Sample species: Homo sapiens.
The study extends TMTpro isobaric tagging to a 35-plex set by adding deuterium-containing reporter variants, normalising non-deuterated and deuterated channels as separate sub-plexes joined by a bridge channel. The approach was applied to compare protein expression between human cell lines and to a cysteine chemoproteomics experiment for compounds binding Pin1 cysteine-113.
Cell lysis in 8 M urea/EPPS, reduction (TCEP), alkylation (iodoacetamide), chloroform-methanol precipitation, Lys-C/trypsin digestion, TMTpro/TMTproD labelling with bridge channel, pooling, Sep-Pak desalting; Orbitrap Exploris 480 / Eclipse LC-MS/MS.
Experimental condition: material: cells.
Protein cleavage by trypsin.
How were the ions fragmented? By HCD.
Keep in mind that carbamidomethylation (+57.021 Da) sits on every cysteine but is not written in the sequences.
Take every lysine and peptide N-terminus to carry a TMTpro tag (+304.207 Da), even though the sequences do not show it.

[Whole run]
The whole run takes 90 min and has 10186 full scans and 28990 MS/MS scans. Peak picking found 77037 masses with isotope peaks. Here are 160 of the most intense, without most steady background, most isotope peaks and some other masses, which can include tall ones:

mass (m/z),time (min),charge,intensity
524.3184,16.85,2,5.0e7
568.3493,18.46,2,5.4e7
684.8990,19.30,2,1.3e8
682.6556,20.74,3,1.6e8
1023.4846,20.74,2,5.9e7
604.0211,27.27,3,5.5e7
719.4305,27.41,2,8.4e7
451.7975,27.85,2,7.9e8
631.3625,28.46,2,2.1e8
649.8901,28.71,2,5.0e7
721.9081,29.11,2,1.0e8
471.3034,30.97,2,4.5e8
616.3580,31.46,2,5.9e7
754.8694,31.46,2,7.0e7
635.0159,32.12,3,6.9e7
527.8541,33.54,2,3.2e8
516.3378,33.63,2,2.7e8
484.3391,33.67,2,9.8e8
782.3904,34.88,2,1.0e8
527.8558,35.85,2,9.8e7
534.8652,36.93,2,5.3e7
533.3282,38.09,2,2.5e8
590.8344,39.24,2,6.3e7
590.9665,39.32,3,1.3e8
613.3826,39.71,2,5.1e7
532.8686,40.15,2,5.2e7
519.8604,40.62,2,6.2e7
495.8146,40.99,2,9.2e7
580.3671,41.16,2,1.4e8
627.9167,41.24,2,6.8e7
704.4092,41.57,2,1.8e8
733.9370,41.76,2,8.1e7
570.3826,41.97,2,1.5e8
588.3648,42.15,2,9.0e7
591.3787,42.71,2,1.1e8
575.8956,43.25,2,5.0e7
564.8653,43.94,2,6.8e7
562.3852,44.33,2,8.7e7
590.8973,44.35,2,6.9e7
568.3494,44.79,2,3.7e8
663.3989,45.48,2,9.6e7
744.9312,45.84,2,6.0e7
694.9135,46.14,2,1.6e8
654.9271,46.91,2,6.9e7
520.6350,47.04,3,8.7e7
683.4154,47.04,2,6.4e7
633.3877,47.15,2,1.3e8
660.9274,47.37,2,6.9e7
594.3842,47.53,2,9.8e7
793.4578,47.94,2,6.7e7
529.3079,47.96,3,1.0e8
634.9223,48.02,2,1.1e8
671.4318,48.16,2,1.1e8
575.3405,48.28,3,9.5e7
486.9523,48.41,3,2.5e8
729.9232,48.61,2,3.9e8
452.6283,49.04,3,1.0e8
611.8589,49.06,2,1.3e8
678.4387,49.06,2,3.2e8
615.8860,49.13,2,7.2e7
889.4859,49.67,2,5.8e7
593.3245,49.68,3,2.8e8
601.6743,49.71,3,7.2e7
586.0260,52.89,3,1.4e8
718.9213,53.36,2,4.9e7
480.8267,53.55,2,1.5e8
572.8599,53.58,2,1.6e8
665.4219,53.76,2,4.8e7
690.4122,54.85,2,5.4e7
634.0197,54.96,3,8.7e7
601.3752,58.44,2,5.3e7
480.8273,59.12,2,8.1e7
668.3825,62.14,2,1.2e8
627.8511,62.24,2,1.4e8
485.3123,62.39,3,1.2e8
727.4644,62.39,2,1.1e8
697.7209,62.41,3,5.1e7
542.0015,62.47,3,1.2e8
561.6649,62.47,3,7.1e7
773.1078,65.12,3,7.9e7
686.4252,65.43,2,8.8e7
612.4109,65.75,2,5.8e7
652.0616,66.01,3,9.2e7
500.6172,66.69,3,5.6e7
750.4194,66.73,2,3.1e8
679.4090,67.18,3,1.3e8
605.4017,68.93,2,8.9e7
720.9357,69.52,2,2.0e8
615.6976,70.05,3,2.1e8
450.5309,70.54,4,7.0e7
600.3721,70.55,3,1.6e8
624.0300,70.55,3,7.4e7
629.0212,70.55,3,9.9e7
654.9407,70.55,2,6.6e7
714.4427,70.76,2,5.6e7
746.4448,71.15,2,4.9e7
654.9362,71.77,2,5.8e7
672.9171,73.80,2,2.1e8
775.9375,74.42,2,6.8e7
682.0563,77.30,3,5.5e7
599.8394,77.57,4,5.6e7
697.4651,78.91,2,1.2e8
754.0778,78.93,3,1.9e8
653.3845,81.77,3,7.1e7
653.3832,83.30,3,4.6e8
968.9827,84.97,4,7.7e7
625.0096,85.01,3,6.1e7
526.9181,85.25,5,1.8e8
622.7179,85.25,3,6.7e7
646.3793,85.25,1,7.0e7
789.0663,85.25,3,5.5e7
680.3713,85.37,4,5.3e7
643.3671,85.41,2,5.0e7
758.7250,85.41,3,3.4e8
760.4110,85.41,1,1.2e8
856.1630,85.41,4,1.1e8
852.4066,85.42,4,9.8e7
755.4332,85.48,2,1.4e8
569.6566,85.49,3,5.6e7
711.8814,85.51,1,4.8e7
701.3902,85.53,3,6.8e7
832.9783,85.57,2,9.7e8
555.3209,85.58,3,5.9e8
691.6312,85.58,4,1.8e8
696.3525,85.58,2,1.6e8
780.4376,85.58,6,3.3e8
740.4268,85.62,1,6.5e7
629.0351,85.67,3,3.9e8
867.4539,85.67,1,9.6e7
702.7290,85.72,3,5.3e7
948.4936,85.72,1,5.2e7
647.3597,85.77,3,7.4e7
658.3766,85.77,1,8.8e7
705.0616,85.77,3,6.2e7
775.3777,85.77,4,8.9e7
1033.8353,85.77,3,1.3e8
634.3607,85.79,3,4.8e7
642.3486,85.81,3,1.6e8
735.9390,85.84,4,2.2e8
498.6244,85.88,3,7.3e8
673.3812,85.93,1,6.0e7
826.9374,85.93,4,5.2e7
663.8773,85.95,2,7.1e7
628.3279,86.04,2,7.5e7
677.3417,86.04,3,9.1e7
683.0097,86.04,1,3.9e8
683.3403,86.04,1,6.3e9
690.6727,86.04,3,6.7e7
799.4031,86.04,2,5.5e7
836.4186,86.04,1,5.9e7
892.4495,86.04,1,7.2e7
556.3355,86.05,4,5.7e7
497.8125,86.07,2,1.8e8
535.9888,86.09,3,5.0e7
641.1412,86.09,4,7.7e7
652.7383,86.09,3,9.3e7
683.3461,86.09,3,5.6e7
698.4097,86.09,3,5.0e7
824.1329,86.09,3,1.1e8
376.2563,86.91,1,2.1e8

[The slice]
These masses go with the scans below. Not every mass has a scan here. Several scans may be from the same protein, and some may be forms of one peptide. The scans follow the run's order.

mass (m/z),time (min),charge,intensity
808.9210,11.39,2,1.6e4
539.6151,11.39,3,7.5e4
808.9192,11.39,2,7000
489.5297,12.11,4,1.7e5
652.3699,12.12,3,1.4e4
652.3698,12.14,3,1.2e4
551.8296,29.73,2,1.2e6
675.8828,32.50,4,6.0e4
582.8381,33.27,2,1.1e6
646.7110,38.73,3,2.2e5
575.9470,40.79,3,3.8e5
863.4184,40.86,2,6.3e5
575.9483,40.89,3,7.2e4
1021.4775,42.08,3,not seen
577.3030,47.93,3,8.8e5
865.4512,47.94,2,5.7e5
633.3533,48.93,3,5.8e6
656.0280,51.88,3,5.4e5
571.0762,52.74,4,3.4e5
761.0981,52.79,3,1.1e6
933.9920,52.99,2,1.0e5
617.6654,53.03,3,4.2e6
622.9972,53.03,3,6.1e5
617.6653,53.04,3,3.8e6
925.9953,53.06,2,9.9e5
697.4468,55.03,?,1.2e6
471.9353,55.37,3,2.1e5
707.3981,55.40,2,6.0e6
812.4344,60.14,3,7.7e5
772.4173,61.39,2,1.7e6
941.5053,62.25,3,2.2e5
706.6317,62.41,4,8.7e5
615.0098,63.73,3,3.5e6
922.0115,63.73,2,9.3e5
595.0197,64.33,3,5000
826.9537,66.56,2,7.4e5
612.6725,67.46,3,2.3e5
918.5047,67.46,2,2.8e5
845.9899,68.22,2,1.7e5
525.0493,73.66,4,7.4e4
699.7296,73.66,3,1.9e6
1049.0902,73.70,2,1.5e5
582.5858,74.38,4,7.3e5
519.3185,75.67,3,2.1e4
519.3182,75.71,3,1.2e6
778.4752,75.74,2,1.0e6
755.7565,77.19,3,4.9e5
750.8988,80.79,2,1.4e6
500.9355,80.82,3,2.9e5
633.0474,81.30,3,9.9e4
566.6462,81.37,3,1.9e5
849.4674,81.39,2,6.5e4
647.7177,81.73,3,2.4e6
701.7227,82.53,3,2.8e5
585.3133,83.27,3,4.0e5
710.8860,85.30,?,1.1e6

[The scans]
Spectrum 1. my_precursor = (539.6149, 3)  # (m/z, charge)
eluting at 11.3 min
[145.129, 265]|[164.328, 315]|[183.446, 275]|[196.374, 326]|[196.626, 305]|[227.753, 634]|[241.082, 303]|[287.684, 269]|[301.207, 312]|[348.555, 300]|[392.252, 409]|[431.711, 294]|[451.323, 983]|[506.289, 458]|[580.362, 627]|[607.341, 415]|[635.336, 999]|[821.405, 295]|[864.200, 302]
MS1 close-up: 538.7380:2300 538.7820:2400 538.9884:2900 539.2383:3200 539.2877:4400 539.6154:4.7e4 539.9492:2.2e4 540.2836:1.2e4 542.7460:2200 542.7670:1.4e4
Top candidate: SNEEGSEEK
Confidence: confident, 99%
Peak labels: b3 = 635.336; y1 = 451.323; y2 = 580.362; b2 = 506.289; a3 = 607.341; b1 = 392.252; b5 = 821.405

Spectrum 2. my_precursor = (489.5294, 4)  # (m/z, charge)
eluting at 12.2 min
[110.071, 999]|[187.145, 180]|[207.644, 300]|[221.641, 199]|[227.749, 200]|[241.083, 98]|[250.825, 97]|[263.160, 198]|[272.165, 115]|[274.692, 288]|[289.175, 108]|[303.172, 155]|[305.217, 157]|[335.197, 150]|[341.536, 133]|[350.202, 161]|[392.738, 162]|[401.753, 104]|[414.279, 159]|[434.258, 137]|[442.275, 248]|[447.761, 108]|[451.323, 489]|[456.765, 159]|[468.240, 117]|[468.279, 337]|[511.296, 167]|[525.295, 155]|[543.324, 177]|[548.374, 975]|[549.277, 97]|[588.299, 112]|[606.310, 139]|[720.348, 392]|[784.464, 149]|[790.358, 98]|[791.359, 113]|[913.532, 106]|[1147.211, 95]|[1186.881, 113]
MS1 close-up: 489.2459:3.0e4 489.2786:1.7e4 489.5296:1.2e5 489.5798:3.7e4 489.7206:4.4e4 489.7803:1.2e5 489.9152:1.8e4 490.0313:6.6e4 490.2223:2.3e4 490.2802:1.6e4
Top candidate: HTLQQHQETPK
Confidence: confident, 99%
Peak labels: Imm-H = 110.071; y2 = 548.374; y1 = 451.323; y2^2 = 274.692; b1 = 442.275; b1^2 = 221.641; b2-H2O^2 = 263.160; b2 = 543.324; b4^2 = 392.738; b5^2 = 456.765; a1 = 414.279; cleaved tag = 305.217; b6^2 = 525.295; b4 = 784.464; b2^2 = 272.165; b5-H2O^2 = 447.761

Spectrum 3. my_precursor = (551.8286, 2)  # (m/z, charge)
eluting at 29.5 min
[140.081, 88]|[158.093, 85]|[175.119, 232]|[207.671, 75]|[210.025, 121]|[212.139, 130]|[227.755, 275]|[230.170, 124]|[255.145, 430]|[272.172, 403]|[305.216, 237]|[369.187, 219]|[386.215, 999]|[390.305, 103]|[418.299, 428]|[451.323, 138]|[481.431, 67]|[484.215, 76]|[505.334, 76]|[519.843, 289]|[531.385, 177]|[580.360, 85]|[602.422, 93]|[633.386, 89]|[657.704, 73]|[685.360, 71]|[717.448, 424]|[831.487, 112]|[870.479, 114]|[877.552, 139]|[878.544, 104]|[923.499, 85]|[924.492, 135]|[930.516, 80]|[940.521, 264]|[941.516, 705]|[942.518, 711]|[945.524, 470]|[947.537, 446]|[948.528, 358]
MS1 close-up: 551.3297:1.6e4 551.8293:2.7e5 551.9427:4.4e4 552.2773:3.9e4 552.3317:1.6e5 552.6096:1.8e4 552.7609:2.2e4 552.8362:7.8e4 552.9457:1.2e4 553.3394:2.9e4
Top candidate: ILADNPR
Confidence: confident, 99%
Peak labels: y3 = 386.215; y2-NH3 = 255.145; b1 = 418.299; b4 = 717.448; y2 = 272.172; cleaved tag = 305.216; y1 = 175.119; y3-NH3 = 369.187; b2 = 531.385; b5 = 831.487; a1 = 390.305; b3 = 602.422; y1-NH3 = 158.093; y4-NH3 = 484.215; y6 = 685.360

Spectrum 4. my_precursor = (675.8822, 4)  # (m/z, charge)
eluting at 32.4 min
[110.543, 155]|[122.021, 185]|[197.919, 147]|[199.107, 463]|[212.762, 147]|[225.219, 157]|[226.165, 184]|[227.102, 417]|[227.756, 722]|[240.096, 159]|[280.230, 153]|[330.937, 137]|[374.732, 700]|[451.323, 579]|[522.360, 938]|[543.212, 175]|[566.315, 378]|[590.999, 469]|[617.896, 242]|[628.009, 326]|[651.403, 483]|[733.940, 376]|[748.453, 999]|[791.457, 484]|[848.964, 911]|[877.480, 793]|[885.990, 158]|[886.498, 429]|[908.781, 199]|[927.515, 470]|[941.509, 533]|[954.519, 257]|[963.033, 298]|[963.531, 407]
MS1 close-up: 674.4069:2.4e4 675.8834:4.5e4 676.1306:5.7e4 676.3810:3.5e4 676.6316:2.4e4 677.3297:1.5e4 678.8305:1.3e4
Top candidate: RPLRPQVVTDDDGQAPEAK
Confidence: confident, 99%
Peak labels: y4 = 748.453; y2 = 522.360; b12^2 = 848.964; b13^2 = 877.480; y4^2 = 374.732; y1 = 451.323; b14^2 = 941.509; b11^2 = 791.457; y3 = 651.403; int. PE-CO = 199.107; int. PE = 227.102; b12^3 = 566.315; b10^2 = 733.940; b14^3 = 628.009; y1^2 = 226.165

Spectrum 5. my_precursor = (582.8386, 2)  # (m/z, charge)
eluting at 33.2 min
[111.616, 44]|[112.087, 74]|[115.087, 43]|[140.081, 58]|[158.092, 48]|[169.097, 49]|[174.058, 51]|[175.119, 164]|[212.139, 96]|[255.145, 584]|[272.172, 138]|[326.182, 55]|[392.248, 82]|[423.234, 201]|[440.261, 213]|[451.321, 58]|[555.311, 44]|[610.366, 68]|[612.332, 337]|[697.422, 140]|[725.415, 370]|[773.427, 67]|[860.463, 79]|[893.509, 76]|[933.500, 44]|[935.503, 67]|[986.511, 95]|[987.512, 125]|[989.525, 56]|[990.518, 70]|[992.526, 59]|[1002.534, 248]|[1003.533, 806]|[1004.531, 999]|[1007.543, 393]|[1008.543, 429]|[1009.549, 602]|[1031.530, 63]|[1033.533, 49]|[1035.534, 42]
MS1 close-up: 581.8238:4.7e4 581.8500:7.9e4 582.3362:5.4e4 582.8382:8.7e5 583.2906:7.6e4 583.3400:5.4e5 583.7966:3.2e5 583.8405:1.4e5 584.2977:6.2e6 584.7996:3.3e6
Top candidate: SYGIPAPR
Confidence: confident, 99%
Peak labels: y2-NH3 = 255.145; b4 = 725.415; b3 = 612.332; y4 = 440.261; y4-NH3 = 423.234; y1 = 175.119; a4 = 697.422; y2 = 272.172; b1 = 392.248; b6 = 893.509; Imm-R-NH3 = 112.087; y6 = 610.366; y7 = 773.427; y3-NH3 = 326.182; y1-NH3 = 158.092; b2 = 555.311

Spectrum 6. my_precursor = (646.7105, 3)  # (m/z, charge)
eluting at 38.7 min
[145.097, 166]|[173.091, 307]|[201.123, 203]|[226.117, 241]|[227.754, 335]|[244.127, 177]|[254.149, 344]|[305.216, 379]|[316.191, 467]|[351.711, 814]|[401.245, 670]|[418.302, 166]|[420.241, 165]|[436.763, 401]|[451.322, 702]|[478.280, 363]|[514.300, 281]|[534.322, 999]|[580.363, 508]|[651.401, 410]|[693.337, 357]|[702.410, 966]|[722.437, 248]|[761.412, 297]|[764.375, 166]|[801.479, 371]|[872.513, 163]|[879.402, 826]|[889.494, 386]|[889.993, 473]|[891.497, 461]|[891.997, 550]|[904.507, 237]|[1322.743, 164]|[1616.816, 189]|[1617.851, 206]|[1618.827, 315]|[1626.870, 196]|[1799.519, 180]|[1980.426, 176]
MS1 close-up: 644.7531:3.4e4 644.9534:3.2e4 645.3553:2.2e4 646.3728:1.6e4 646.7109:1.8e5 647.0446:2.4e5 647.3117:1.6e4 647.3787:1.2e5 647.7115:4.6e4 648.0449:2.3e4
Top candidate: TQPAVATAATAAEK
Confidence: confident, 99%
Peak labels: b2 = 534.322; b4 = 702.410; y1 = 451.322; y2 = 580.363; y3 = 651.401; cleaved tag = 305.216; b5 = 801.479; y4 = 722.437; int. ATA-H2O = 226.117; int. ATA = 244.127; b6 = 872.513

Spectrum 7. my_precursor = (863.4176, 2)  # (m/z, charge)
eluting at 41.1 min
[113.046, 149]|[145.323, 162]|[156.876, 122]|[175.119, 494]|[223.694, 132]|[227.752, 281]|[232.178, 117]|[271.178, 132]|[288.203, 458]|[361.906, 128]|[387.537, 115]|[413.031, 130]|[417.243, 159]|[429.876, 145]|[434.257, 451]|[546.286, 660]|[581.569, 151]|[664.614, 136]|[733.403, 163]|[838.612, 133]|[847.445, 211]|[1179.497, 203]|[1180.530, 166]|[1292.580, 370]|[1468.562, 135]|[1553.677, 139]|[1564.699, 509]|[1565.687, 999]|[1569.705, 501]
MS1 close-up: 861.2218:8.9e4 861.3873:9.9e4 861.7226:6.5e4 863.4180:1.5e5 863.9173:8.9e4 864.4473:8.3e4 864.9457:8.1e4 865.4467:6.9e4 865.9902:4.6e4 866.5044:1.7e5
Top candidate: ELGENMSDEELR
Confidence: confident, 99%
Peak labels: y4 = 546.286; y1 = 175.119; y2 = 288.203; b1 = 434.257; y11 = 1292.580; b5 = 847.445; y10 = 1179.497; b8 = 1180.530; b4 = 733.403; y3 = 417.243; y2-NH3 = 271.178

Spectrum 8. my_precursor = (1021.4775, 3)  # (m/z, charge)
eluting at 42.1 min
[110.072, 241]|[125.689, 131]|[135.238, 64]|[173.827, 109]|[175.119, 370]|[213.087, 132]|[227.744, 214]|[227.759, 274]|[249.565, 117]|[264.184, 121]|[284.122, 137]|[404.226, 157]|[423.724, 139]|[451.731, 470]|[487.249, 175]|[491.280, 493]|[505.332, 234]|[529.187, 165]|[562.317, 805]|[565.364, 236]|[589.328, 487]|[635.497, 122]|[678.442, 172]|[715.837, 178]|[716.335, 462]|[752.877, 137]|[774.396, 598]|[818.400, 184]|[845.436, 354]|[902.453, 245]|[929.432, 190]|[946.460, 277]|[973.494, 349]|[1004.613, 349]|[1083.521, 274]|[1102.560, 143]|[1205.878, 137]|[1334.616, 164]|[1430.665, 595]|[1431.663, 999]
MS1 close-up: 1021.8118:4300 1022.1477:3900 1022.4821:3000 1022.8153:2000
Top candidate: ADAPDAGAQSDSELPSYHQNDVSLDR
Confidence: probable, 90%
Peak labels: y12 M+1 = 1431.663; b3 = 562.317; b5 = 774.396; y12 = 1430.665; b2 = 491.280; y5 = 589.328; y1 = 175.119; b6 = 845.436; b8 = 973.494; y8 = 946.460; y9 = 1083.521; b7 = 902.453; Imm-H = 110.072; y8-NH3 = 929.432; y7 = 818.400; y12^2 = 715.837; int. DAP = 284.122; int. PD = 213.087

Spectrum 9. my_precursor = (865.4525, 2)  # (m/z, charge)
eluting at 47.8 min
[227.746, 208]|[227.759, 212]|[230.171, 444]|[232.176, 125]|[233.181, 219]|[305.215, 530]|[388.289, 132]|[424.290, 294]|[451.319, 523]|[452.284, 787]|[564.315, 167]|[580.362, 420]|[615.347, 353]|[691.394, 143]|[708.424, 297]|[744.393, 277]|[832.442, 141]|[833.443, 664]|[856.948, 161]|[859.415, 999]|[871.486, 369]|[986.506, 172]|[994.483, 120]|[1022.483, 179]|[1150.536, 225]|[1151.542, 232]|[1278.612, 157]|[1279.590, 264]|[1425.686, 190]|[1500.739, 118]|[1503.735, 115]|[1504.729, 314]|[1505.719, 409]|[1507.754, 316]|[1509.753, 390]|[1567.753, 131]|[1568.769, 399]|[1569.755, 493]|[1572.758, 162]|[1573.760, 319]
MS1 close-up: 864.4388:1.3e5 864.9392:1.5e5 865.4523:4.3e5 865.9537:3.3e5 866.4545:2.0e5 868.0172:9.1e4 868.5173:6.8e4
Top candidate: FYEDYQEK
Confidence: confident, 99%
Peak labels: b4 = 859.415; b1 = 452.284; cleaved tag = 305.215; y1 = 451.319; y2 = 580.362; y4 = 871.486; b2 = 615.347; y3 = 708.424; a1 = 424.290; b3 = 744.393; b7 = 1279.590; b6 M+1 = 1151.542; b6 = 1150.536; b5 = 1022.483; y5 = 986.506; parent-NH3^2 = 856.948; y7 = 1278.612; y3-NH3 = 691.394; a5 = 994.483

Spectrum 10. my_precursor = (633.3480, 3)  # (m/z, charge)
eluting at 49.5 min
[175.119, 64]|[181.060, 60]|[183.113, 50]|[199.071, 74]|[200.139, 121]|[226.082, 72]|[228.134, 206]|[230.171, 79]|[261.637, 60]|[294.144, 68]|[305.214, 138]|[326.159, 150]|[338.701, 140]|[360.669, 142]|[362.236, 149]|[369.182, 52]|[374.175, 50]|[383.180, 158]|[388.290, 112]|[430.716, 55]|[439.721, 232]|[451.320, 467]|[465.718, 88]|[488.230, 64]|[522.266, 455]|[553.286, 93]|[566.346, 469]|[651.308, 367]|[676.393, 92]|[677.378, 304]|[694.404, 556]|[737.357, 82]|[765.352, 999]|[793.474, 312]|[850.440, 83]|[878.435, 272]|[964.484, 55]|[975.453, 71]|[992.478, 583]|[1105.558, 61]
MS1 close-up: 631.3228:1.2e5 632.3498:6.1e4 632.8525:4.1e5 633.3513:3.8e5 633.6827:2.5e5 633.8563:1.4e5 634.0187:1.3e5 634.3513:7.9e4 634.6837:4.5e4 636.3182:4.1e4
Top candidate: GCENLNIVQDK
Confidence: confident, 99%
Peak labels: b4 = 765.352; b6 = 992.478; y3 = 694.404; y2 = 566.346; y1 = 451.320; b2 = 522.266; b3 = 651.308; y4 = 793.474; y3-NH3 = 677.378; b5 = 878.435; int. NL = 228.134; b1 = 362.236; y3-H2O^2 = 338.701; cleaved tag = 305.214; int. NL-CO = 200.139; y3-H2O = 676.393; a5 = 850.440; a4 = 737.357; b6-NH3 = 975.453; b7 = 1105.558; a6 = 964.484

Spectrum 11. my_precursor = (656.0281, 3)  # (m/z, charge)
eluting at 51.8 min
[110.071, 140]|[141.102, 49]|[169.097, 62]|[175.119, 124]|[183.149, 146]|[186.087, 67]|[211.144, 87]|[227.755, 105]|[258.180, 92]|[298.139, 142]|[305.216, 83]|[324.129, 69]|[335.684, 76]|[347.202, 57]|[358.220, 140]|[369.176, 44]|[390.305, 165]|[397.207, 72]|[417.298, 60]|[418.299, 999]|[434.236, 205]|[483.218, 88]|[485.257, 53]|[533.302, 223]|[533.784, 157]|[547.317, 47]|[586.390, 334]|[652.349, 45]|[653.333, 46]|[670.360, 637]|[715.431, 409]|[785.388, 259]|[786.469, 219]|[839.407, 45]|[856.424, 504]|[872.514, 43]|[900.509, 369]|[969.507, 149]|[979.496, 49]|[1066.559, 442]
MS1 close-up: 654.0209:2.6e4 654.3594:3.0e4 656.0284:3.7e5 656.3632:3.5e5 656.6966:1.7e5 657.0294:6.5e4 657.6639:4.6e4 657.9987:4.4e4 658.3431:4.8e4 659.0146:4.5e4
Top candidate: IPAEANPLADHVSATR
Confidence: confident, 99%
Peak labels: b1 = 418.299; y6 = 670.360; y8 = 856.424; y10 = 1066.559; b4 = 715.431; b6 = 900.509; b3 = 586.390; y7 = 785.388; y5 = 533.302; b5 = 786.469; y4 = 434.236; a1 = 390.305; y10^2 = 533.784; y9 = 969.507; int. PL-CO = 183.149; int. PAE = 298.139; Imm-H = 110.071; y1 = 175.119; int. PAEAN = 483.218; int. PL = 211.144; cleaved tag = 305.216; y6^2 = 335.684; int. PLAD = 397.207; int. ADH = 324.129; int. AN = 186.087; int. PA = 169.097; y3 = 347.202; y9^2 = 485.257; int. PA-CO = 141.102; y6-NH3 = 653.333; y8-NH3 = 839.407; y6-H2O = 652.349; int. PAEA = 369.176; a6 = 872.514

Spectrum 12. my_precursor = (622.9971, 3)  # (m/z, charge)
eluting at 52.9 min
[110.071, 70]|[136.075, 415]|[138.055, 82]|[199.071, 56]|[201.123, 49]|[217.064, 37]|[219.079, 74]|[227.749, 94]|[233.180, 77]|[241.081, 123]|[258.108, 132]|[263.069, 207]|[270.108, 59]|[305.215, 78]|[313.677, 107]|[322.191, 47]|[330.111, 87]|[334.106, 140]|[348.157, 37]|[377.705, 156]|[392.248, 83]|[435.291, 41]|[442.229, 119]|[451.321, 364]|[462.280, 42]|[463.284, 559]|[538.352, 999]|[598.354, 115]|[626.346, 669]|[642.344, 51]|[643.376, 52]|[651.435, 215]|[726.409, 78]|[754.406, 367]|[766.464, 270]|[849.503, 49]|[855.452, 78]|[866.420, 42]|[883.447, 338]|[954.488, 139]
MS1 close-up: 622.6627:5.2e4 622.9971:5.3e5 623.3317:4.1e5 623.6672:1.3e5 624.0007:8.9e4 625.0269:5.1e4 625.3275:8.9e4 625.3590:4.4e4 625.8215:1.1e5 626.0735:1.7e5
Top candidate: SAYQEAM[Oxidation]DISK
Confidence: confident, 99%
Peak labels: y2 = 538.352; b3 = 626.346; b2 = 463.284; Imm-Y = 136.075; b4 = 754.406; y1 = 451.321; b5 = 883.447; y4 = 766.464; y3 = 651.435; int. M[Oxidation]D = 263.069; int. AM[Oxidation]D = 334.106; b6 = 954.488; int. QE = 258.108; a3 = 598.354; b1 = 392.248; cleaved tag = 305.215; a4 = 726.409; a5 = 855.452; int. AM[Oxidation] = 219.079; int. IS = 201.123; y5-CH4SO = 849.503; b5-NH3 = 866.420; a2 = 435.291

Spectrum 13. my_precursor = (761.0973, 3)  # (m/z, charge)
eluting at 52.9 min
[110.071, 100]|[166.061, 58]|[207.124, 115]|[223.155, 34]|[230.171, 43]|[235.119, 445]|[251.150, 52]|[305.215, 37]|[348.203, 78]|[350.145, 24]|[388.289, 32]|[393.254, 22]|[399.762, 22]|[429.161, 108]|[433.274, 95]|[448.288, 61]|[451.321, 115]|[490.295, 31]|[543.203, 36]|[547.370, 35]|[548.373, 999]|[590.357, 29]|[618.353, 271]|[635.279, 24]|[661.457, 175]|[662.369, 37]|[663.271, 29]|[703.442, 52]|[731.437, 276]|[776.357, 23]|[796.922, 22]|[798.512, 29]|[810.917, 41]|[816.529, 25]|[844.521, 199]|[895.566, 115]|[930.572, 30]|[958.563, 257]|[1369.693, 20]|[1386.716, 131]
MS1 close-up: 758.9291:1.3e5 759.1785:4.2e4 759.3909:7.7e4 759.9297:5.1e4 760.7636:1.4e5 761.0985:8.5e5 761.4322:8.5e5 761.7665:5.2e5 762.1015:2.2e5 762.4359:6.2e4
Top candidate: QGQIINPSEDPHLPK
Confidence: confident, 99%
Peak labels: y2 = 548.373; int. PH = 235.119; b4 = 731.437; b3 = 618.353; b6 = 958.563; b5 = 844.521; y3 = 661.457; b10 = 1386.716; int. PH-CO = 207.124; y5 = 895.566; y1 = 451.321; int. PSED = 429.161; Imm-H = 110.071; b1 = 433.274; int. PHL = 348.203; y5^2 = 448.288; a4 = 703.442; int. HL = 251.150; b12^2 = 810.917; y9^2 = 662.369; cleaved tag = 305.215; int. HL-CO = 223.155; b2 = 490.295; a6 = 930.572; int. PSEDPH = 663.271; a3 = 590.357; y4 = 798.512; a5 = 816.529; int. DPH = 350.145; y4^2 = 399.762; b10-NH3 = 1369.693

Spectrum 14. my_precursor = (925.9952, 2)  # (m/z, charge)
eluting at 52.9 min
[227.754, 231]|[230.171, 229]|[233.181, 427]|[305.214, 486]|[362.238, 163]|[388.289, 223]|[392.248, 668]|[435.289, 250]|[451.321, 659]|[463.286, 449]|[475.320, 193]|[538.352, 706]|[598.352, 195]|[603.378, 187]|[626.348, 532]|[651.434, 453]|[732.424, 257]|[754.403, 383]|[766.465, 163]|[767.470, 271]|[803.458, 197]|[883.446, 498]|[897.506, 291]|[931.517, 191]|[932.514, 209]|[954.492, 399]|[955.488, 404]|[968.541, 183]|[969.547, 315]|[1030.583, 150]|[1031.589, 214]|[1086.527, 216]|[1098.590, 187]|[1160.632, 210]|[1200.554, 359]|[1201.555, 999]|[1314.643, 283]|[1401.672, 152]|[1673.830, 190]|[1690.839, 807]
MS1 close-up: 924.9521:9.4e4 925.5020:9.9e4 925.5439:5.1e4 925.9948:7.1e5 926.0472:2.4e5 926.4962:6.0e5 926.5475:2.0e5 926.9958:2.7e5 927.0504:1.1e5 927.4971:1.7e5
Against scan 12, the neutral mass is about 15.99 Da lighter. Shared peaks include scan 12's b3, b4, b5, b6, y1, y2, y3 and y4.
Top candidate: SAYQEAMDISK
Confidence: confident, 99%
Peak labels: y2 = 538.352; b1 = 392.248; y1 = 451.321; b3 = 626.348; b5 = 883.446; cleaved tag = 305.214; y3 = 651.434; b2 = 463.286; b6 M+1 = 955.488; b6 = 954.492; b4 = 754.403; b8 = 1200.554; y5 = 897.506; a2 = 435.289; a3 = 598.352; y6 = 968.541; y4 = 766.465

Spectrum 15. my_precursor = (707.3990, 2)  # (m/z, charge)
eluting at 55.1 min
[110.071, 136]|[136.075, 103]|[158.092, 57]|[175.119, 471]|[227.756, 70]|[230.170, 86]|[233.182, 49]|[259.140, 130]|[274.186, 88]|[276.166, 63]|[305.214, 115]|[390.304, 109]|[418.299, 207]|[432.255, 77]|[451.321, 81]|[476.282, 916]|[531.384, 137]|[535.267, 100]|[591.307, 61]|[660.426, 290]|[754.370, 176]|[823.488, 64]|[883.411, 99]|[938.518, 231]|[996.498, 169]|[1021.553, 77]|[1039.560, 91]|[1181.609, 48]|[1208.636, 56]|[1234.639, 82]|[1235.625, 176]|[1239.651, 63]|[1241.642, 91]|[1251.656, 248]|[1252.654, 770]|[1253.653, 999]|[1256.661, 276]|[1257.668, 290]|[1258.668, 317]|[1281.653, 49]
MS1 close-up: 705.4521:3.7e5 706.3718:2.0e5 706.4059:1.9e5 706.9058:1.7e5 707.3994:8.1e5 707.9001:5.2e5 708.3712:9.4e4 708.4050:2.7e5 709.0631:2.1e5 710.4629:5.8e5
Top candidate: LLEYDTVTR
Confidence: confident, 99%
Peak labels: y4 = 476.282; y1 = 175.119; b3 = 660.426; b5 = 938.518; b1 = 418.299; y6 = 754.370; y8 = 996.498; b2 = 531.384; y2-NH3 = 259.140; cleaved tag = 305.214; a1 = 390.304; Imm-Y = 136.075; y7 = 883.411; b6 = 1039.560; b6-H2O = 1021.553; b4 = 823.488; y2 = 276.166; y5 = 591.307; y1-NH3 = 158.092

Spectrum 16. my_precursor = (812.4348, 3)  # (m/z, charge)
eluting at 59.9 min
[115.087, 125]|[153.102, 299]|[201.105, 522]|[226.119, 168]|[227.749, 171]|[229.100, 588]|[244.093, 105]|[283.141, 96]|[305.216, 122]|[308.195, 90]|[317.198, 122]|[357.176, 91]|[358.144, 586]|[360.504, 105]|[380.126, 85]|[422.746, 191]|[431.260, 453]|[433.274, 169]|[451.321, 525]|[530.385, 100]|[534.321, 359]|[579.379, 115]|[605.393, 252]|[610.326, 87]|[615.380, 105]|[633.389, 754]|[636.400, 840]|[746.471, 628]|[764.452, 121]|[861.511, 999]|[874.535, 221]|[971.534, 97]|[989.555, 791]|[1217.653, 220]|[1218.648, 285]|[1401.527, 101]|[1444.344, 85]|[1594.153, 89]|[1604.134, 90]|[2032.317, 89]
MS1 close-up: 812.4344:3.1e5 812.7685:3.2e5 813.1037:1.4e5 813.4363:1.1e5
Top candidate: QTVIQDPMPMEPQGQK
Confidence: confident, 99%
Peak labels: y5 = 861.511; y3 = 636.400; b6 = 989.555; b3 = 633.389; b4 = 746.471; int. PM = 229.100; int. PME = 358.144; y1 = 451.321; int. PM-CO = 201.105; y5^2 = 431.260; b2 = 534.321; y8 = 1218.648; a3 = 605.393; b5 = 874.535; b8 = 1217.653; y5-NH3^2 = 422.746; b1 = 433.274; int. PQ = 226.119; cleaved tag = 305.216; y4 = 764.452; y2 = 579.379; int. QD = 244.093; b3-H2O = 615.380; int. PQG = 283.141; int. IQD = 357.176

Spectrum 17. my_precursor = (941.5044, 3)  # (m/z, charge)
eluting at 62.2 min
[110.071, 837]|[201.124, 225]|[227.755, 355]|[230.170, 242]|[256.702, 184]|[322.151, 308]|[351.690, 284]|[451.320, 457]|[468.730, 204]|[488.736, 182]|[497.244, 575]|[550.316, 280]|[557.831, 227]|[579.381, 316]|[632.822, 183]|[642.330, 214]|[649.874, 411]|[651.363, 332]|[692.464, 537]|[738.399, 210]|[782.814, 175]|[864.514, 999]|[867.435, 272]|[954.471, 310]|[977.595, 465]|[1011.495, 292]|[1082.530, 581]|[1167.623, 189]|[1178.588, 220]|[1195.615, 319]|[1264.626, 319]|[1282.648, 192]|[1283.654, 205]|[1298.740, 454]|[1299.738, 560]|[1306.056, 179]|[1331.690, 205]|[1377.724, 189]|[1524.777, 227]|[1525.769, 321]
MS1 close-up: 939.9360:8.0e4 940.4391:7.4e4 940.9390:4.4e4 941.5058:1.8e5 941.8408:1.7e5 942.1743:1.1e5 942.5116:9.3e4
Top candidate: SGTTSESGALSLEPSHIGDLQK
Confidence: confident, 99%
Peak labels: y5 = 864.514; Imm-H = 110.071; b9 = 1082.530; y9 M+1 = 1299.738; y3 = 692.464; y6 = 977.595; y1 = 451.320; y9 = 1298.740; y9^2 = 649.874; b4 = 651.363; b13 M+1 = 1525.769; b11-H2O = 1264.626; b10 = 1195.615; y2 = 579.381; b7 = 954.471; int. PSH = 322.151; b8 = 1011.495; b3 = 550.316; b6 = 867.435; y7^2 = 557.831; b13 = 1524.777; int. LS = 201.124; b5 = 738.399; b11 M+1 = 1283.654; b11 = 1282.648; a10 = 1167.623; b12-H2O = 1377.724

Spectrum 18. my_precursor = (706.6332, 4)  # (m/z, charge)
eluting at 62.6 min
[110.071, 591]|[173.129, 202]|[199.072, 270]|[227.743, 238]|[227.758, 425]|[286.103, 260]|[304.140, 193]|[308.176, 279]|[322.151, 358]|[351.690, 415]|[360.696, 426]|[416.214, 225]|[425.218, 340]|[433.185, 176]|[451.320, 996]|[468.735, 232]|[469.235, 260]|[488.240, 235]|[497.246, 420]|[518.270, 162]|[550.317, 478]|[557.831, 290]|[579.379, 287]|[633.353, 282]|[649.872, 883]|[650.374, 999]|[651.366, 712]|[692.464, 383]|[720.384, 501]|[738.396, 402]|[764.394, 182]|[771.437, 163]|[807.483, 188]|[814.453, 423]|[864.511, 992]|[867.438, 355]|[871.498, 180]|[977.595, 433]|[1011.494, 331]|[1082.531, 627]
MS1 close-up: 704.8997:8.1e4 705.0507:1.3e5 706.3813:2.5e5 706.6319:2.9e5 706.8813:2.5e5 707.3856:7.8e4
Top candidate: SGTTSESGALSLEPSHIGDLQK as its M+1 isotope
Confidence: confident, 99%
Peak labels: y9^2 M+1 = 650.374; y1 = 451.320; y5 = 864.511; y9^2 = 649.872; b4 = 651.366; b9 = 1082.531; Imm-H = 110.071; b5-H2O = 720.384; b3 = 550.317; y6 = 977.595; y12^2 = 814.453; b5 = 738.396; y3 = 692.464; int. PSH = 322.151; b6 = 867.438; b8 = 1011.494; y7^2 = 557.831; y2 = 579.379; b4-H2O = 633.353; int. PSH-H2O = 304.140; y4 = 807.483

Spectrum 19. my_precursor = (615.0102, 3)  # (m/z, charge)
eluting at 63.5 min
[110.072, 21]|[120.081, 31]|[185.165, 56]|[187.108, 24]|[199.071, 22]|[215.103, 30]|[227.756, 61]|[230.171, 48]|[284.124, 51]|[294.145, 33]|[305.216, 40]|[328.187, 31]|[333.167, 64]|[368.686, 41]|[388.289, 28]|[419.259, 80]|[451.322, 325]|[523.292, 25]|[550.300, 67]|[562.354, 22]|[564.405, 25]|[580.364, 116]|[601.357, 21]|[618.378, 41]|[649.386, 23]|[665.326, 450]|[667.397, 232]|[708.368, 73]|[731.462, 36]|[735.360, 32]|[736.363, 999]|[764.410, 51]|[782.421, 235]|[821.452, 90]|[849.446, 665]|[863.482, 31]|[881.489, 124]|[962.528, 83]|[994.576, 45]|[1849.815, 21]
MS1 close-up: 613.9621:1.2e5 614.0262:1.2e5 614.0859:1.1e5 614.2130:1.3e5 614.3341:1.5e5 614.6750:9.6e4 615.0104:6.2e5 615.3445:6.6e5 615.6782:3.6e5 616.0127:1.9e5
Top candidate: NMDAIIVDSEK
Confidence: confident, 99%
Peak labels: b4 = 736.363; b5 = 849.446; b3 = 665.326; y1 = 451.322; y4 = 782.421; y3 = 667.397; y5 = 881.489; y2 = 580.364; a5 = 821.452; b6 = 962.528; b1 = 419.259; a4 = 708.368; b2 = 550.300; y4-H2O = 764.410; y6 = 994.576; cleaved tag = 305.216; y5-H2O = 863.482; int. IVD = 328.187; int. VD = 215.103; int. VD-CO = 187.108; y3-H2O = 649.386; y2-H2O = 562.354

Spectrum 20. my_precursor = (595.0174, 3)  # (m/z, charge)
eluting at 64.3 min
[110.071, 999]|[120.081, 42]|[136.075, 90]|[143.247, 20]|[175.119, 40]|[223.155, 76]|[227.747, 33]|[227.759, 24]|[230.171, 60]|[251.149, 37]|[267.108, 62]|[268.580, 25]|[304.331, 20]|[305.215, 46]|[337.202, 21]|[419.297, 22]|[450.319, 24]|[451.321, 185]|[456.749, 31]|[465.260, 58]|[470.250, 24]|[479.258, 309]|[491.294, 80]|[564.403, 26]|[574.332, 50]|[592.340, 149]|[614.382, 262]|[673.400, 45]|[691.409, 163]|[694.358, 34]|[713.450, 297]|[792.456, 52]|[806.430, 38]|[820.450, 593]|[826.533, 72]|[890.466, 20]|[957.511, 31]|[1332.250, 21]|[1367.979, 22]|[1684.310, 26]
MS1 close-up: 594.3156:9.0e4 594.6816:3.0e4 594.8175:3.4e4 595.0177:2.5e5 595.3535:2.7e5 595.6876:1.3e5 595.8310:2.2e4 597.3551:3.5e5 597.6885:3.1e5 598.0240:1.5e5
Top candidate: WTVEHIVYK
Confidence: confident, 99%
Peak labels: Imm-H = 110.071; b4 = 820.450; b5^2 = 479.258; y3 = 713.450; y2 = 614.382; y1 = 451.321; b3 = 691.409; b2 = 592.340; Imm-Y = 136.075; b1 = 491.294; int. HI-CO = 223.155; y4 = 826.533; int. EH = 267.108; a4 = 792.456; b2-H2O = 574.332; cleaved tag = 305.215; b3-H2O = 673.400; int. HI = 251.149; b5 = 957.511; b5-H2O^2 = 470.250

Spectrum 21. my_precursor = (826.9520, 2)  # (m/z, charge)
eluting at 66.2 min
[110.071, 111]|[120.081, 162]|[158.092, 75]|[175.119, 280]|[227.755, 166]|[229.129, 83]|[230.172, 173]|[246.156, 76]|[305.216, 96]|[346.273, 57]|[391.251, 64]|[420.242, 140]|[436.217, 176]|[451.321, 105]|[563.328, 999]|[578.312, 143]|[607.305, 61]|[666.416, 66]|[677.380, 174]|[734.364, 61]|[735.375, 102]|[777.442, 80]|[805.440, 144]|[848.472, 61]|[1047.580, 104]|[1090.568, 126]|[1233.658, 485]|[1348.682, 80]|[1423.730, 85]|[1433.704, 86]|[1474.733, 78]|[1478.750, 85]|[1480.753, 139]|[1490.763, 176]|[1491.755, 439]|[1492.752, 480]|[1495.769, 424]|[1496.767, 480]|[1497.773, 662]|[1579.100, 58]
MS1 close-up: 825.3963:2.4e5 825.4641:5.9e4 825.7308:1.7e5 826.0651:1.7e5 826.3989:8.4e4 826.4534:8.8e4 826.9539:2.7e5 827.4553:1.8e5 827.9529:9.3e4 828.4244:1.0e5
Top candidate: DGTVQLGDFGIAR
Confidence: confident, 99%
Peak labels: y5 = 563.328; y12 = 1233.658; y1 = 175.119; b4 = 677.380; Imm-F = 120.081; b5 = 805.440; b3 = 578.312; b1 = 420.242; b8 = 1090.568; y7 = 735.375; cleaved tag = 305.216; y2-NH3 = 229.129; a5 = 777.442; y2 = 246.156; y1-NH3 = 158.092; y8 = 848.472

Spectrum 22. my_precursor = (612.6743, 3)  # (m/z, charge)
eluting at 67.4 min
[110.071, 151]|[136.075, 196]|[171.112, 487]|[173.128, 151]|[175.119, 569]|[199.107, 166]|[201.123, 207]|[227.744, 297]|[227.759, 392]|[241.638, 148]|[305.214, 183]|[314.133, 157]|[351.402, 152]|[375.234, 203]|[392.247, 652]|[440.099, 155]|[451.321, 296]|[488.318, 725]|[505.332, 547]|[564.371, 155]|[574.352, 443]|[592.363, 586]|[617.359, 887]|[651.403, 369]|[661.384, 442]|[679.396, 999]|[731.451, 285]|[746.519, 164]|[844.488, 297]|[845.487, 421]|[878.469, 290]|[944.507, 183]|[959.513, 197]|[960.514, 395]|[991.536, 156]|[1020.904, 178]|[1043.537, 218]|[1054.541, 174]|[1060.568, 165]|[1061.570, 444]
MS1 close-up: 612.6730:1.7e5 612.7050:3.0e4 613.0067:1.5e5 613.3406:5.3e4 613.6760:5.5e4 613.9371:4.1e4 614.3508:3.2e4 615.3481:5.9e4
Top candidate: SLSSPTDNLELSLR
Confidence: confident, 99%
Peak labels: b4 = 679.396; y5 = 617.359; y4 = 488.318; b1 = 392.247; b3 = 592.363; y1 = 175.119; b2 = 505.332; int. PT-CO = 171.112; b3-H2O = 574.352; b4-H2O = 661.384; a4 = 651.403; y7 = 844.488; y9-NH3 = 1043.537; int. LS = 201.123; y3 = 375.234; y8 = 959.513; cleaved tag = 305.214; int. PT = 199.107; y9 = 1060.568; int. PTD = 314.133; a3 = 564.371; int. LS-CO = 173.128

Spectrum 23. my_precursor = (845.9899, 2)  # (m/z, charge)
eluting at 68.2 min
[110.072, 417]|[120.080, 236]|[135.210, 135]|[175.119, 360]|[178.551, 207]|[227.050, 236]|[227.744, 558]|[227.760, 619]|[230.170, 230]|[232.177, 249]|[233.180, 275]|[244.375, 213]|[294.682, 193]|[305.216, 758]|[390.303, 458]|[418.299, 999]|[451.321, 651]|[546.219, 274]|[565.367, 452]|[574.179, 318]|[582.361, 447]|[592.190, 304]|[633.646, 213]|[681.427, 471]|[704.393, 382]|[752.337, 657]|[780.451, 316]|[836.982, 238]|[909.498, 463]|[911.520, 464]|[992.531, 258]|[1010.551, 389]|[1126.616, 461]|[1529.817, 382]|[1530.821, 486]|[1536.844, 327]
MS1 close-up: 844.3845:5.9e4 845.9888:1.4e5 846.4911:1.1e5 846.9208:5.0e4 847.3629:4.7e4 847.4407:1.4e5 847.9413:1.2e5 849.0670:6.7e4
Top candidate: LFSQETVMK
Confidence: confident, 99%
Peak labels: b1 = 418.299; cleaved tag = 305.216; y1 = 451.321; y3 = 681.427; y5 = 911.520; b5 = 909.498; y7 = 1126.616; a1 = 390.303; b2 = 565.367; y2 = 582.361; b6 = 1010.551; b4 = 780.451; b6-H2O = 992.531; parent-H2O^2 = 836.982; Imm-F = 120.080

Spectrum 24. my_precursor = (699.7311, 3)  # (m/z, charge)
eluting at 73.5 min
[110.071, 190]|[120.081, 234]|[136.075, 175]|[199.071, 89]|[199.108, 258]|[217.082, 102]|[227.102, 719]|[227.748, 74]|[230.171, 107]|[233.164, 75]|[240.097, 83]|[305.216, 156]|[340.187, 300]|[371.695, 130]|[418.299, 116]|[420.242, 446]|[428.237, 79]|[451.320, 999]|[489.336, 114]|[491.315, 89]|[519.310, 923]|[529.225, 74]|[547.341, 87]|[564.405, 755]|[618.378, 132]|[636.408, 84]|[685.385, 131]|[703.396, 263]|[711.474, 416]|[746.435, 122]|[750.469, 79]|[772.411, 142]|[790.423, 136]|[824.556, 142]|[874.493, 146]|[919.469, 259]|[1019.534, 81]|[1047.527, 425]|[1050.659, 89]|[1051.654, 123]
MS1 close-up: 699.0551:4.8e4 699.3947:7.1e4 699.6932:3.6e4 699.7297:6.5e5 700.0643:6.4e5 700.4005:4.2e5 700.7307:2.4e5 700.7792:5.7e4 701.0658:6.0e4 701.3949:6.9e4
Top candidate: DVPSSEQPELFLK
Confidence: confident, 99%
Peak labels: y1 = 451.320; b2 = 519.310; y2 = 564.405; int. PE = 227.102; b1 = 420.242; b7 = 1047.527; y3 = 711.474; int. PEL = 340.187; b4 = 703.396; b6 = 919.469; int. PE-CO = 199.108; Imm-F = 120.081; cleaved tag = 305.216; y4 = 824.556; b5-H2O = 772.411; b5 = 790.423; b4-H2O = 685.385; int. SE = 217.082; y6 = 1050.659; a2 = 491.315; int. SE-H2O = 199.071; a7 = 1019.534; int. PSSEQ = 529.225

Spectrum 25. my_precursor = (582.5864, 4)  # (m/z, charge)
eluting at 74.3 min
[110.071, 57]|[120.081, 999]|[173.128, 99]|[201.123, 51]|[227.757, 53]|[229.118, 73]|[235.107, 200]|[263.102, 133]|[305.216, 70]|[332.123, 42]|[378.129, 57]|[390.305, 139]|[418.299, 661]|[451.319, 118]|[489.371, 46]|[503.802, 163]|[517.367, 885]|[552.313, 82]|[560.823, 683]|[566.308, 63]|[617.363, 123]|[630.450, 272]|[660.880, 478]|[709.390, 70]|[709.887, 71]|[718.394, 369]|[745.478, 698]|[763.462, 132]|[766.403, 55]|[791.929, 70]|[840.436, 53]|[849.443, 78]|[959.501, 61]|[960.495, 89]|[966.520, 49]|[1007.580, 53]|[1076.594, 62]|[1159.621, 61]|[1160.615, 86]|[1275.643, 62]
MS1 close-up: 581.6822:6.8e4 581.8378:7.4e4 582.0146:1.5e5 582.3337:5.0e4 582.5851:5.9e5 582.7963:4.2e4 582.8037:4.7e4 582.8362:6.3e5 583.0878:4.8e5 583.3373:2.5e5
Top candidate: IVIDFDSINSRPSQK
Confidence: confident, 99%
Peak labels: Imm-F = 120.081; b2 = 517.367; b4 = 745.478; y7^2 = 560.823; b1 = 418.299; y9^2 = 660.880; y10^2 = 718.394; b3 = 630.450; int. DF-CO = 235.107; y6^2 = 503.802; a1 = 390.305; int. DF = 263.102; y4 = 763.462; y8^2 = 617.363; y1 = 451.319; int. SI-CO = 173.128; y7-NH3^2 = 552.313; y12^2 = 849.443; int. ID = 229.118; y10-NH3^2 = 709.887; cleaved tag = 305.216; y10-H2O^2 = 709.390; y11^2 = 791.929; b7-H2O = 1076.594; int. DFD = 378.129; b6 = 1007.580; y12-H2O^2 = 840.436; int. SI = 201.123; a2 = 489.371

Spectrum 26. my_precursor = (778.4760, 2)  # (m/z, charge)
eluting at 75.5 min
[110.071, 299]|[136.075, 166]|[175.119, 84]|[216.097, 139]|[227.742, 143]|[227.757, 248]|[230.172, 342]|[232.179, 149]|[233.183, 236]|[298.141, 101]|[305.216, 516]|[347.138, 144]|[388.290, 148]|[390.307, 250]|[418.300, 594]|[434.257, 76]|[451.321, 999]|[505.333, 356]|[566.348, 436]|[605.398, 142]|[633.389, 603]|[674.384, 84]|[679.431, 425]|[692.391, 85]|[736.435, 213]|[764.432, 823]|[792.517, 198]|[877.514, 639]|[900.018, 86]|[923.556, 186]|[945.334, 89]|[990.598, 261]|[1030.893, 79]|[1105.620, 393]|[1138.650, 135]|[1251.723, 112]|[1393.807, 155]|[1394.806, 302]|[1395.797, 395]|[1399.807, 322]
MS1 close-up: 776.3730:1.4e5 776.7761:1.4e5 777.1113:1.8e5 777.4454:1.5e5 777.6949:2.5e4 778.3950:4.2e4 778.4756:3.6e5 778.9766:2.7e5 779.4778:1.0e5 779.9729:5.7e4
Top candidate: LSQMILDK
Confidence: confident, 99%
Peak labels: y1 = 451.321; b4 = 764.432; b5 = 877.514; b3 = 633.389; b1 = 418.300; cleaved tag = 305.216; y2 = 566.348; y3 = 679.431; b7 = 1105.620; b2 = 505.333; b6 = 990.598; a1 = 390.307; a4 = 736.435; y4 = 792.517; y5 = 923.556; int. SQM = 347.138; a3 = 605.398; int. SQ = 216.097; y7 = 1138.650

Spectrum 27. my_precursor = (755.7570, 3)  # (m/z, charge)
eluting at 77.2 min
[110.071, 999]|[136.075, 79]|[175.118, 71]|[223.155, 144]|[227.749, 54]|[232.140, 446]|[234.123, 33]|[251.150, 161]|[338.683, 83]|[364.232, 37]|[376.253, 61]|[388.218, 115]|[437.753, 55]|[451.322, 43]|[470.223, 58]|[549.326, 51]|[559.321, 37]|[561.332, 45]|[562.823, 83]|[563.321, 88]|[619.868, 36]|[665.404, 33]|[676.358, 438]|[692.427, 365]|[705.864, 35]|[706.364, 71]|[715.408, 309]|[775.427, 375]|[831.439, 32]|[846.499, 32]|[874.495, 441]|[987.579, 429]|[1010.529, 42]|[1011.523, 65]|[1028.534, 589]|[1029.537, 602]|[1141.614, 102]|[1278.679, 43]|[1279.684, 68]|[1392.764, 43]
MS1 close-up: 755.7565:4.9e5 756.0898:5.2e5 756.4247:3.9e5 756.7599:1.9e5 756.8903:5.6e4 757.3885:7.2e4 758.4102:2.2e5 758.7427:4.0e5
Top candidate: AGQDVVLHLPTDGVVLDGR
Confidence: confident, 99%
Peak labels: Imm-H = 110.071; y10 M+1 = 1029.537; y10 = 1028.534; y2 = 232.140; b6 = 874.495; b4 = 676.358; b7 = 987.579; b5 = 775.427; y7 = 715.408; int. LH = 251.150; int. LH-CO = 223.155; y11 = 1141.614; b8^2 M+1 = 563.321; b8^2 = 562.823; y1 = 175.118; b1 = 376.253; int. PTDGV = 470.223; b3 = 561.332; y12 = 1278.679; y10-H2O = 1010.529; int. LHL = 364.232; y5 = 559.321; a6 = 846.499

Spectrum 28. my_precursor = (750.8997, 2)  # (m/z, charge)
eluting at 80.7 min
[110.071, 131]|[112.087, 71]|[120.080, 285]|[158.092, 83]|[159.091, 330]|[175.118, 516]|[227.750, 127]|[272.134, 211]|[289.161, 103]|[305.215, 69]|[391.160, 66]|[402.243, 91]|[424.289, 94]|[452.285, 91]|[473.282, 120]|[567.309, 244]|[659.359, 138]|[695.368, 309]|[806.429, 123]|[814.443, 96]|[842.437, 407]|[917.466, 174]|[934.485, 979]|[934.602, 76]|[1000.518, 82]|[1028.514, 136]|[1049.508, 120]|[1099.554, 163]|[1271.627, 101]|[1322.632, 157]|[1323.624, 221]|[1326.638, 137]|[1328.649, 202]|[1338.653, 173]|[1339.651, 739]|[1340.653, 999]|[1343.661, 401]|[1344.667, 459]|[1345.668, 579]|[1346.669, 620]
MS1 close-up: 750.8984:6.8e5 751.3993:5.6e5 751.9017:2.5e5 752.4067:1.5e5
Top candidate: FDQFWAINR
Confidence: confident, 99%
Peak labels: y7 = 934.485; y1 = 175.118; b4 = 842.437; Imm-W = 159.091; b3 = 695.368; Imm-F = 120.080; b2 = 567.309; y2-NH3 = 272.134; y7-NH3 = 917.466; b6 = 1099.554; y5 = 659.359; b5 = 1028.514; y6 = 806.429; y4 = 473.282; y8 = 1049.508; y2 = 289.161; a4 = 814.443; a1 = 424.289; y3 = 402.243; b1 = 452.285; y1-NH3 = 158.092; a5 = 1000.518; Imm-R-NH3 = 112.087; cleaved tag = 305.215; int. DQF = 391.160

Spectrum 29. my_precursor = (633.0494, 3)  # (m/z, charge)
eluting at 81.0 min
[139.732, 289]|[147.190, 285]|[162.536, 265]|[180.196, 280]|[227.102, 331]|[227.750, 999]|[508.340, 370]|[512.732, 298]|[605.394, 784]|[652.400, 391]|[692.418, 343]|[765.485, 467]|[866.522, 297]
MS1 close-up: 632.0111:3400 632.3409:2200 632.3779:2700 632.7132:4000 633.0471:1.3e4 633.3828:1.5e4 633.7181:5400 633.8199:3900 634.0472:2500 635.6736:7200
Top candidate: TFVLTPELSPGK
Confidence: confident, 99%
Peak labels: y3 = 605.394; b4 = 765.485; b3 = 652.400; y2 = 508.340; y4 = 692.418; int. PE = 227.102; b5 = 866.522

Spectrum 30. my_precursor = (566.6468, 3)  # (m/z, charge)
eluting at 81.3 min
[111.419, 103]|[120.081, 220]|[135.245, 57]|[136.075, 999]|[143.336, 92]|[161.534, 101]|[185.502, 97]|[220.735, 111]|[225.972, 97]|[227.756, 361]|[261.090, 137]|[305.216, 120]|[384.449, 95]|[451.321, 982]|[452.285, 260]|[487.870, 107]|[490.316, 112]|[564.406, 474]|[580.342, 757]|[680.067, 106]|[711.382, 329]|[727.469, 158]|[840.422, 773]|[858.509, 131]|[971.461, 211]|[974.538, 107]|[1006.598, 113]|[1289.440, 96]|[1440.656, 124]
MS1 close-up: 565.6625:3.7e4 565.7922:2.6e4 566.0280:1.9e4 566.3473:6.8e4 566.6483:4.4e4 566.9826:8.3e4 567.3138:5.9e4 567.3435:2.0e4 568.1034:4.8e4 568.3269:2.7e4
Top candidate: FQMEMYIK
Confidence: confident, 99%
Peak labels: Imm-Y = 136.075; y1 = 451.321; b4 = 840.422; b2 = 580.342; y2 = 564.406; b3 = 711.382; b1 = 452.285; Imm-F = 120.081; b5 = 971.461; y3 = 727.469; int. ME = 261.090; y4 = 858.509; cleaved tag = 305.216

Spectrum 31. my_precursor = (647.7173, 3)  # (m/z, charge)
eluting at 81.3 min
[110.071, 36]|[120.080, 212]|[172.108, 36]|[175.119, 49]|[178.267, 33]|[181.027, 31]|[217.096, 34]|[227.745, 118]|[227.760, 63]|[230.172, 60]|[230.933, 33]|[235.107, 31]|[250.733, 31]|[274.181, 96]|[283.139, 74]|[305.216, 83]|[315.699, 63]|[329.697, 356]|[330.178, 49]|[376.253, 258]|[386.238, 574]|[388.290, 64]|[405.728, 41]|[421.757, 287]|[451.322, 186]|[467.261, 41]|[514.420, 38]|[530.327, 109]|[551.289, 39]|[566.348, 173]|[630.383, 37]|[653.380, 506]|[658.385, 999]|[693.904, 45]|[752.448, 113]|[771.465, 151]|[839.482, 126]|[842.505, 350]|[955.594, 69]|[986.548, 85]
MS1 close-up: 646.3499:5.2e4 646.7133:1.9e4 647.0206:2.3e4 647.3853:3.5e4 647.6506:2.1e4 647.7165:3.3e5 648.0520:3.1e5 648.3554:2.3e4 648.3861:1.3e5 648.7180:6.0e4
Top candidate: APGQLALFSVSDK
Confidence: confident, 99%
Peak labels: b4 = 658.385; y3 = 653.380; b6 = 842.505; b1 = 376.253; Imm-F = 120.080; y1 = 451.322; y2 = 566.348; b5 = 771.465; y5 = 839.482; y4 = 752.448; b3 = 530.327; y6 = 986.548; cleaved tag = 305.216; int. PGQ = 283.139; b7 = 955.594; int. PGQLA = 467.261; int. FS-H2O = 217.096; int. FS = 235.107

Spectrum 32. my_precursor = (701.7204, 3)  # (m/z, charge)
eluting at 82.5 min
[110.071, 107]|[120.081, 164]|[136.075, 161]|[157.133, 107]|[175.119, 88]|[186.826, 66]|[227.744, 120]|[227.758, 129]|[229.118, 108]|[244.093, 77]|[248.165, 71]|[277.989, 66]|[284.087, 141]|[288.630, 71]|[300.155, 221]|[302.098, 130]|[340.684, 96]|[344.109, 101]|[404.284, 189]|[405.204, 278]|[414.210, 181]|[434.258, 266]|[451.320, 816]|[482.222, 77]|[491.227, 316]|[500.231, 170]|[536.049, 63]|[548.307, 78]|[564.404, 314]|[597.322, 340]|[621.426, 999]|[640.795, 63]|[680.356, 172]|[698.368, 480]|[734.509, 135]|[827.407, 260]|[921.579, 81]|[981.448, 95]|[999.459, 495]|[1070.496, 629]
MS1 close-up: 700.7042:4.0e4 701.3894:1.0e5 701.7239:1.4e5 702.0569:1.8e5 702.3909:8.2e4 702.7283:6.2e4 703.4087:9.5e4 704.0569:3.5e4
Top candidate: EYTEGDALDALGLK
Confidence: confident, 99%
Peak labels: y3 = 621.426; y1 = 451.320; b7 = 1070.496; b6 = 999.459; b3 = 698.368; b2 = 597.322; y2 = 564.404; b1 = 434.258; b4 = 827.407; int. DAL = 300.155; b3-H2O = 680.356; Imm-Y = 136.075; int. EGD-H2O = 284.087; y4 = 734.509; int. EGD = 302.098; int. LD = 229.118; b6-H2O = 981.448; int. GDA = 244.093

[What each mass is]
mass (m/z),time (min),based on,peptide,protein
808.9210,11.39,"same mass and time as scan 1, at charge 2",SNEEGSEEK,SFN
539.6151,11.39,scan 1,SNEEGSEEK,SFN
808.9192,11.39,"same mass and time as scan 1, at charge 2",SNEEGSEEK,SFN
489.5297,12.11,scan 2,HTLQQHQETPK,NUFIP2
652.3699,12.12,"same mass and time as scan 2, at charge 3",HTLQQHQETPK,NUFIP2
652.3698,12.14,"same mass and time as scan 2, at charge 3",HTLQQHQETPK,NUFIP2
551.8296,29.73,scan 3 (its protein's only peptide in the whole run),ILADNPR,ECI1 (rests on one peptide)
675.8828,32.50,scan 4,RPLRPQVVTDDDGQAPEAK,APMAP
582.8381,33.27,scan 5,SYGIPAPR,AFG2A
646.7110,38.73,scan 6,TQPAVATAATAAEK,MECP2
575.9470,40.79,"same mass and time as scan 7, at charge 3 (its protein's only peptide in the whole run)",ELGENMSDEELR,CETN3 (rests on one peptide)
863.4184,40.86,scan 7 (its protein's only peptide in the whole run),ELGENMSDEELR,CETN3 (rests on one peptide)
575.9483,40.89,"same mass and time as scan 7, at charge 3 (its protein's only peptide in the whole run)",ELGENMSDEELR,CETN3 (rests on one peptide)
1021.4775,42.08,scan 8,ADAPDAGAQSDSELPSYHQNDVSLDR,GBF1
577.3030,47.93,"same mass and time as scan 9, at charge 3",FYEDYQEK,AFG2A
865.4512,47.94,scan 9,FYEDYQEK,AFG2A
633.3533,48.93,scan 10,GCENLNIVQDK,NUFIP2
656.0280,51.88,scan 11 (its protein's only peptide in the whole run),IPAEANPLADHVSATR,MARCHF5 (rests on one peptide)
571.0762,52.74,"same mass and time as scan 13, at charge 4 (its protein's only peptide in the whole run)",QGQIINPSEDPHLPK,BCKDHA (rests on one peptide)
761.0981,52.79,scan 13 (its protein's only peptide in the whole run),QGQIINPSEDPHLPK,BCKDHA (rests on one peptide)
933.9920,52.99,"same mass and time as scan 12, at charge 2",SAYQEAM[Oxidation]DISK,SFN
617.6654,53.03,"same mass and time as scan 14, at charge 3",SAYQEAMDISK,SFN
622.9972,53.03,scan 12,SAYQEAM[Oxidation]DISK,SFN
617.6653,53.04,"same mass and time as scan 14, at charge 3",SAYQEAMDISK,SFN
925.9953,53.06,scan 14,SAYQEAMDISK,SFN
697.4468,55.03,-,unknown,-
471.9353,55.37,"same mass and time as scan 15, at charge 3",LLEYDTVTR,APMAP
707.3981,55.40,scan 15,LLEYDTVTR,APMAP
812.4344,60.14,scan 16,QTVIQDPMPMEPQGQK,GBF1
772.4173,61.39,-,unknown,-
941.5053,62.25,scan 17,SGTTSESGALSLEPSHIGDLQK,NUFIP2
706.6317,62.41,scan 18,SGTTSESGALSLEPSHIGDLQK as its M+1 isotope,NUFIP2
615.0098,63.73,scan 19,NMDAIIVDSEK,SMC1A
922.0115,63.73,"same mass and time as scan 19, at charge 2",NMDAIIVDSEK,SMC1A
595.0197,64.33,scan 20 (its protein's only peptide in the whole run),WTVEHIVYK,MLH1 (rests on one peptide)
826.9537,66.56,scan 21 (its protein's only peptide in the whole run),DGTVQLGDFGIAR,NEK1 (rests on one peptide)
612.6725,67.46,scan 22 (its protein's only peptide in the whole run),SLSSPTDNLELSLR,GIT1 (rests on one peptide)
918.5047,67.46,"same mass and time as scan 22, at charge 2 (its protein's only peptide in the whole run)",SLSSPTDNLELSLR,GIT1 (rests on one peptide)
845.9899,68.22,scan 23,LFSQETVMK,APMAP
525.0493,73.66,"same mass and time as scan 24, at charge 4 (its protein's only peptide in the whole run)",DVPSSEQPELFLK,PPP2R5E (rests on one peptide)
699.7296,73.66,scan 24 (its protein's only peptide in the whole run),DVPSSEQPELFLK,PPP2R5E (rests on one peptide)
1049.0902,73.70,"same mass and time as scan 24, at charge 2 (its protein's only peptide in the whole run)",DVPSSEQPELFLK,PPP2R5E (rests on one peptide)
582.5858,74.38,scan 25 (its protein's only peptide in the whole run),IVIDFDSINSRPSQK,DCTD (rests on one peptide)
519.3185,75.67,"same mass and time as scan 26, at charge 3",LSQMILDK,PSMD11
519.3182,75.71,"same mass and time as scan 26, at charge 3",LSQMILDK,PSMD11
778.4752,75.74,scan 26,LSQMILDK,PSMD11
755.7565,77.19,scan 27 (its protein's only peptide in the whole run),AGQDVVLHLPTDGVVLDGR,LRP11 (rests on one peptide)
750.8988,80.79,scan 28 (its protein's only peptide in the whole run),FDQFWAINR,ATG5 (rests on one peptide)
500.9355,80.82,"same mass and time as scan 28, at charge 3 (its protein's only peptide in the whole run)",FDQFWAINR,ATG5 (rests on one peptide)
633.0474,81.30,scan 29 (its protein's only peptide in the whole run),TFVLTPELSPGK,MTBP (rests on one peptide)
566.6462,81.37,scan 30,FQMEMYIK,GBF1
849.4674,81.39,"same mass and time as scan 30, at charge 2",FQMEMYIK,GBF1
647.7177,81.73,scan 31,APGQLALFSVSDK,ATIC
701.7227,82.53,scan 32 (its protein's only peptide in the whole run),EYTEGDALDALGLK,POLR2L (rests on one peptide)
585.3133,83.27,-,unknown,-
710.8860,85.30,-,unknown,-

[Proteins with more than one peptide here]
- Scans 1, 12 and 14: 2 peptides of 14-3-3 protein sigma (SFN, P31947). These scans cover residues 69-77 and 149-159 of its 248 residues.
- Scans 2, 10, 17 and 18: 3 peptides of FMR1-interacting protein NUFIP2 (NUFIP2, Q7Z417). These scans cover residues 79-89, 233-243 and 582-603 of its 695 residues.
- Scans 4, 15 and 23: 3 peptides of Adipocyte plasma membrane-associated protein (APMAP, Q9HDC9). These scans cover residues 11-29, 239-247 and 348-356 of its 416 residues.
- Scans 5 and 9: 2 peptides of ATPase family gene 2 protein homolog A (AFG2A, Q8NB90). These scans cover residues 381-388 and 880-887 of its 893 residues.
- Scans 8, 16 and 30: 3 peptides of Golgi-specific brefeldin A-resistance guanine nucleotide exchange factor 1 (GBF1, Q92538). These scans cover residues 494-501, 1290-1315 and 1720-1735 of its 1860 residues.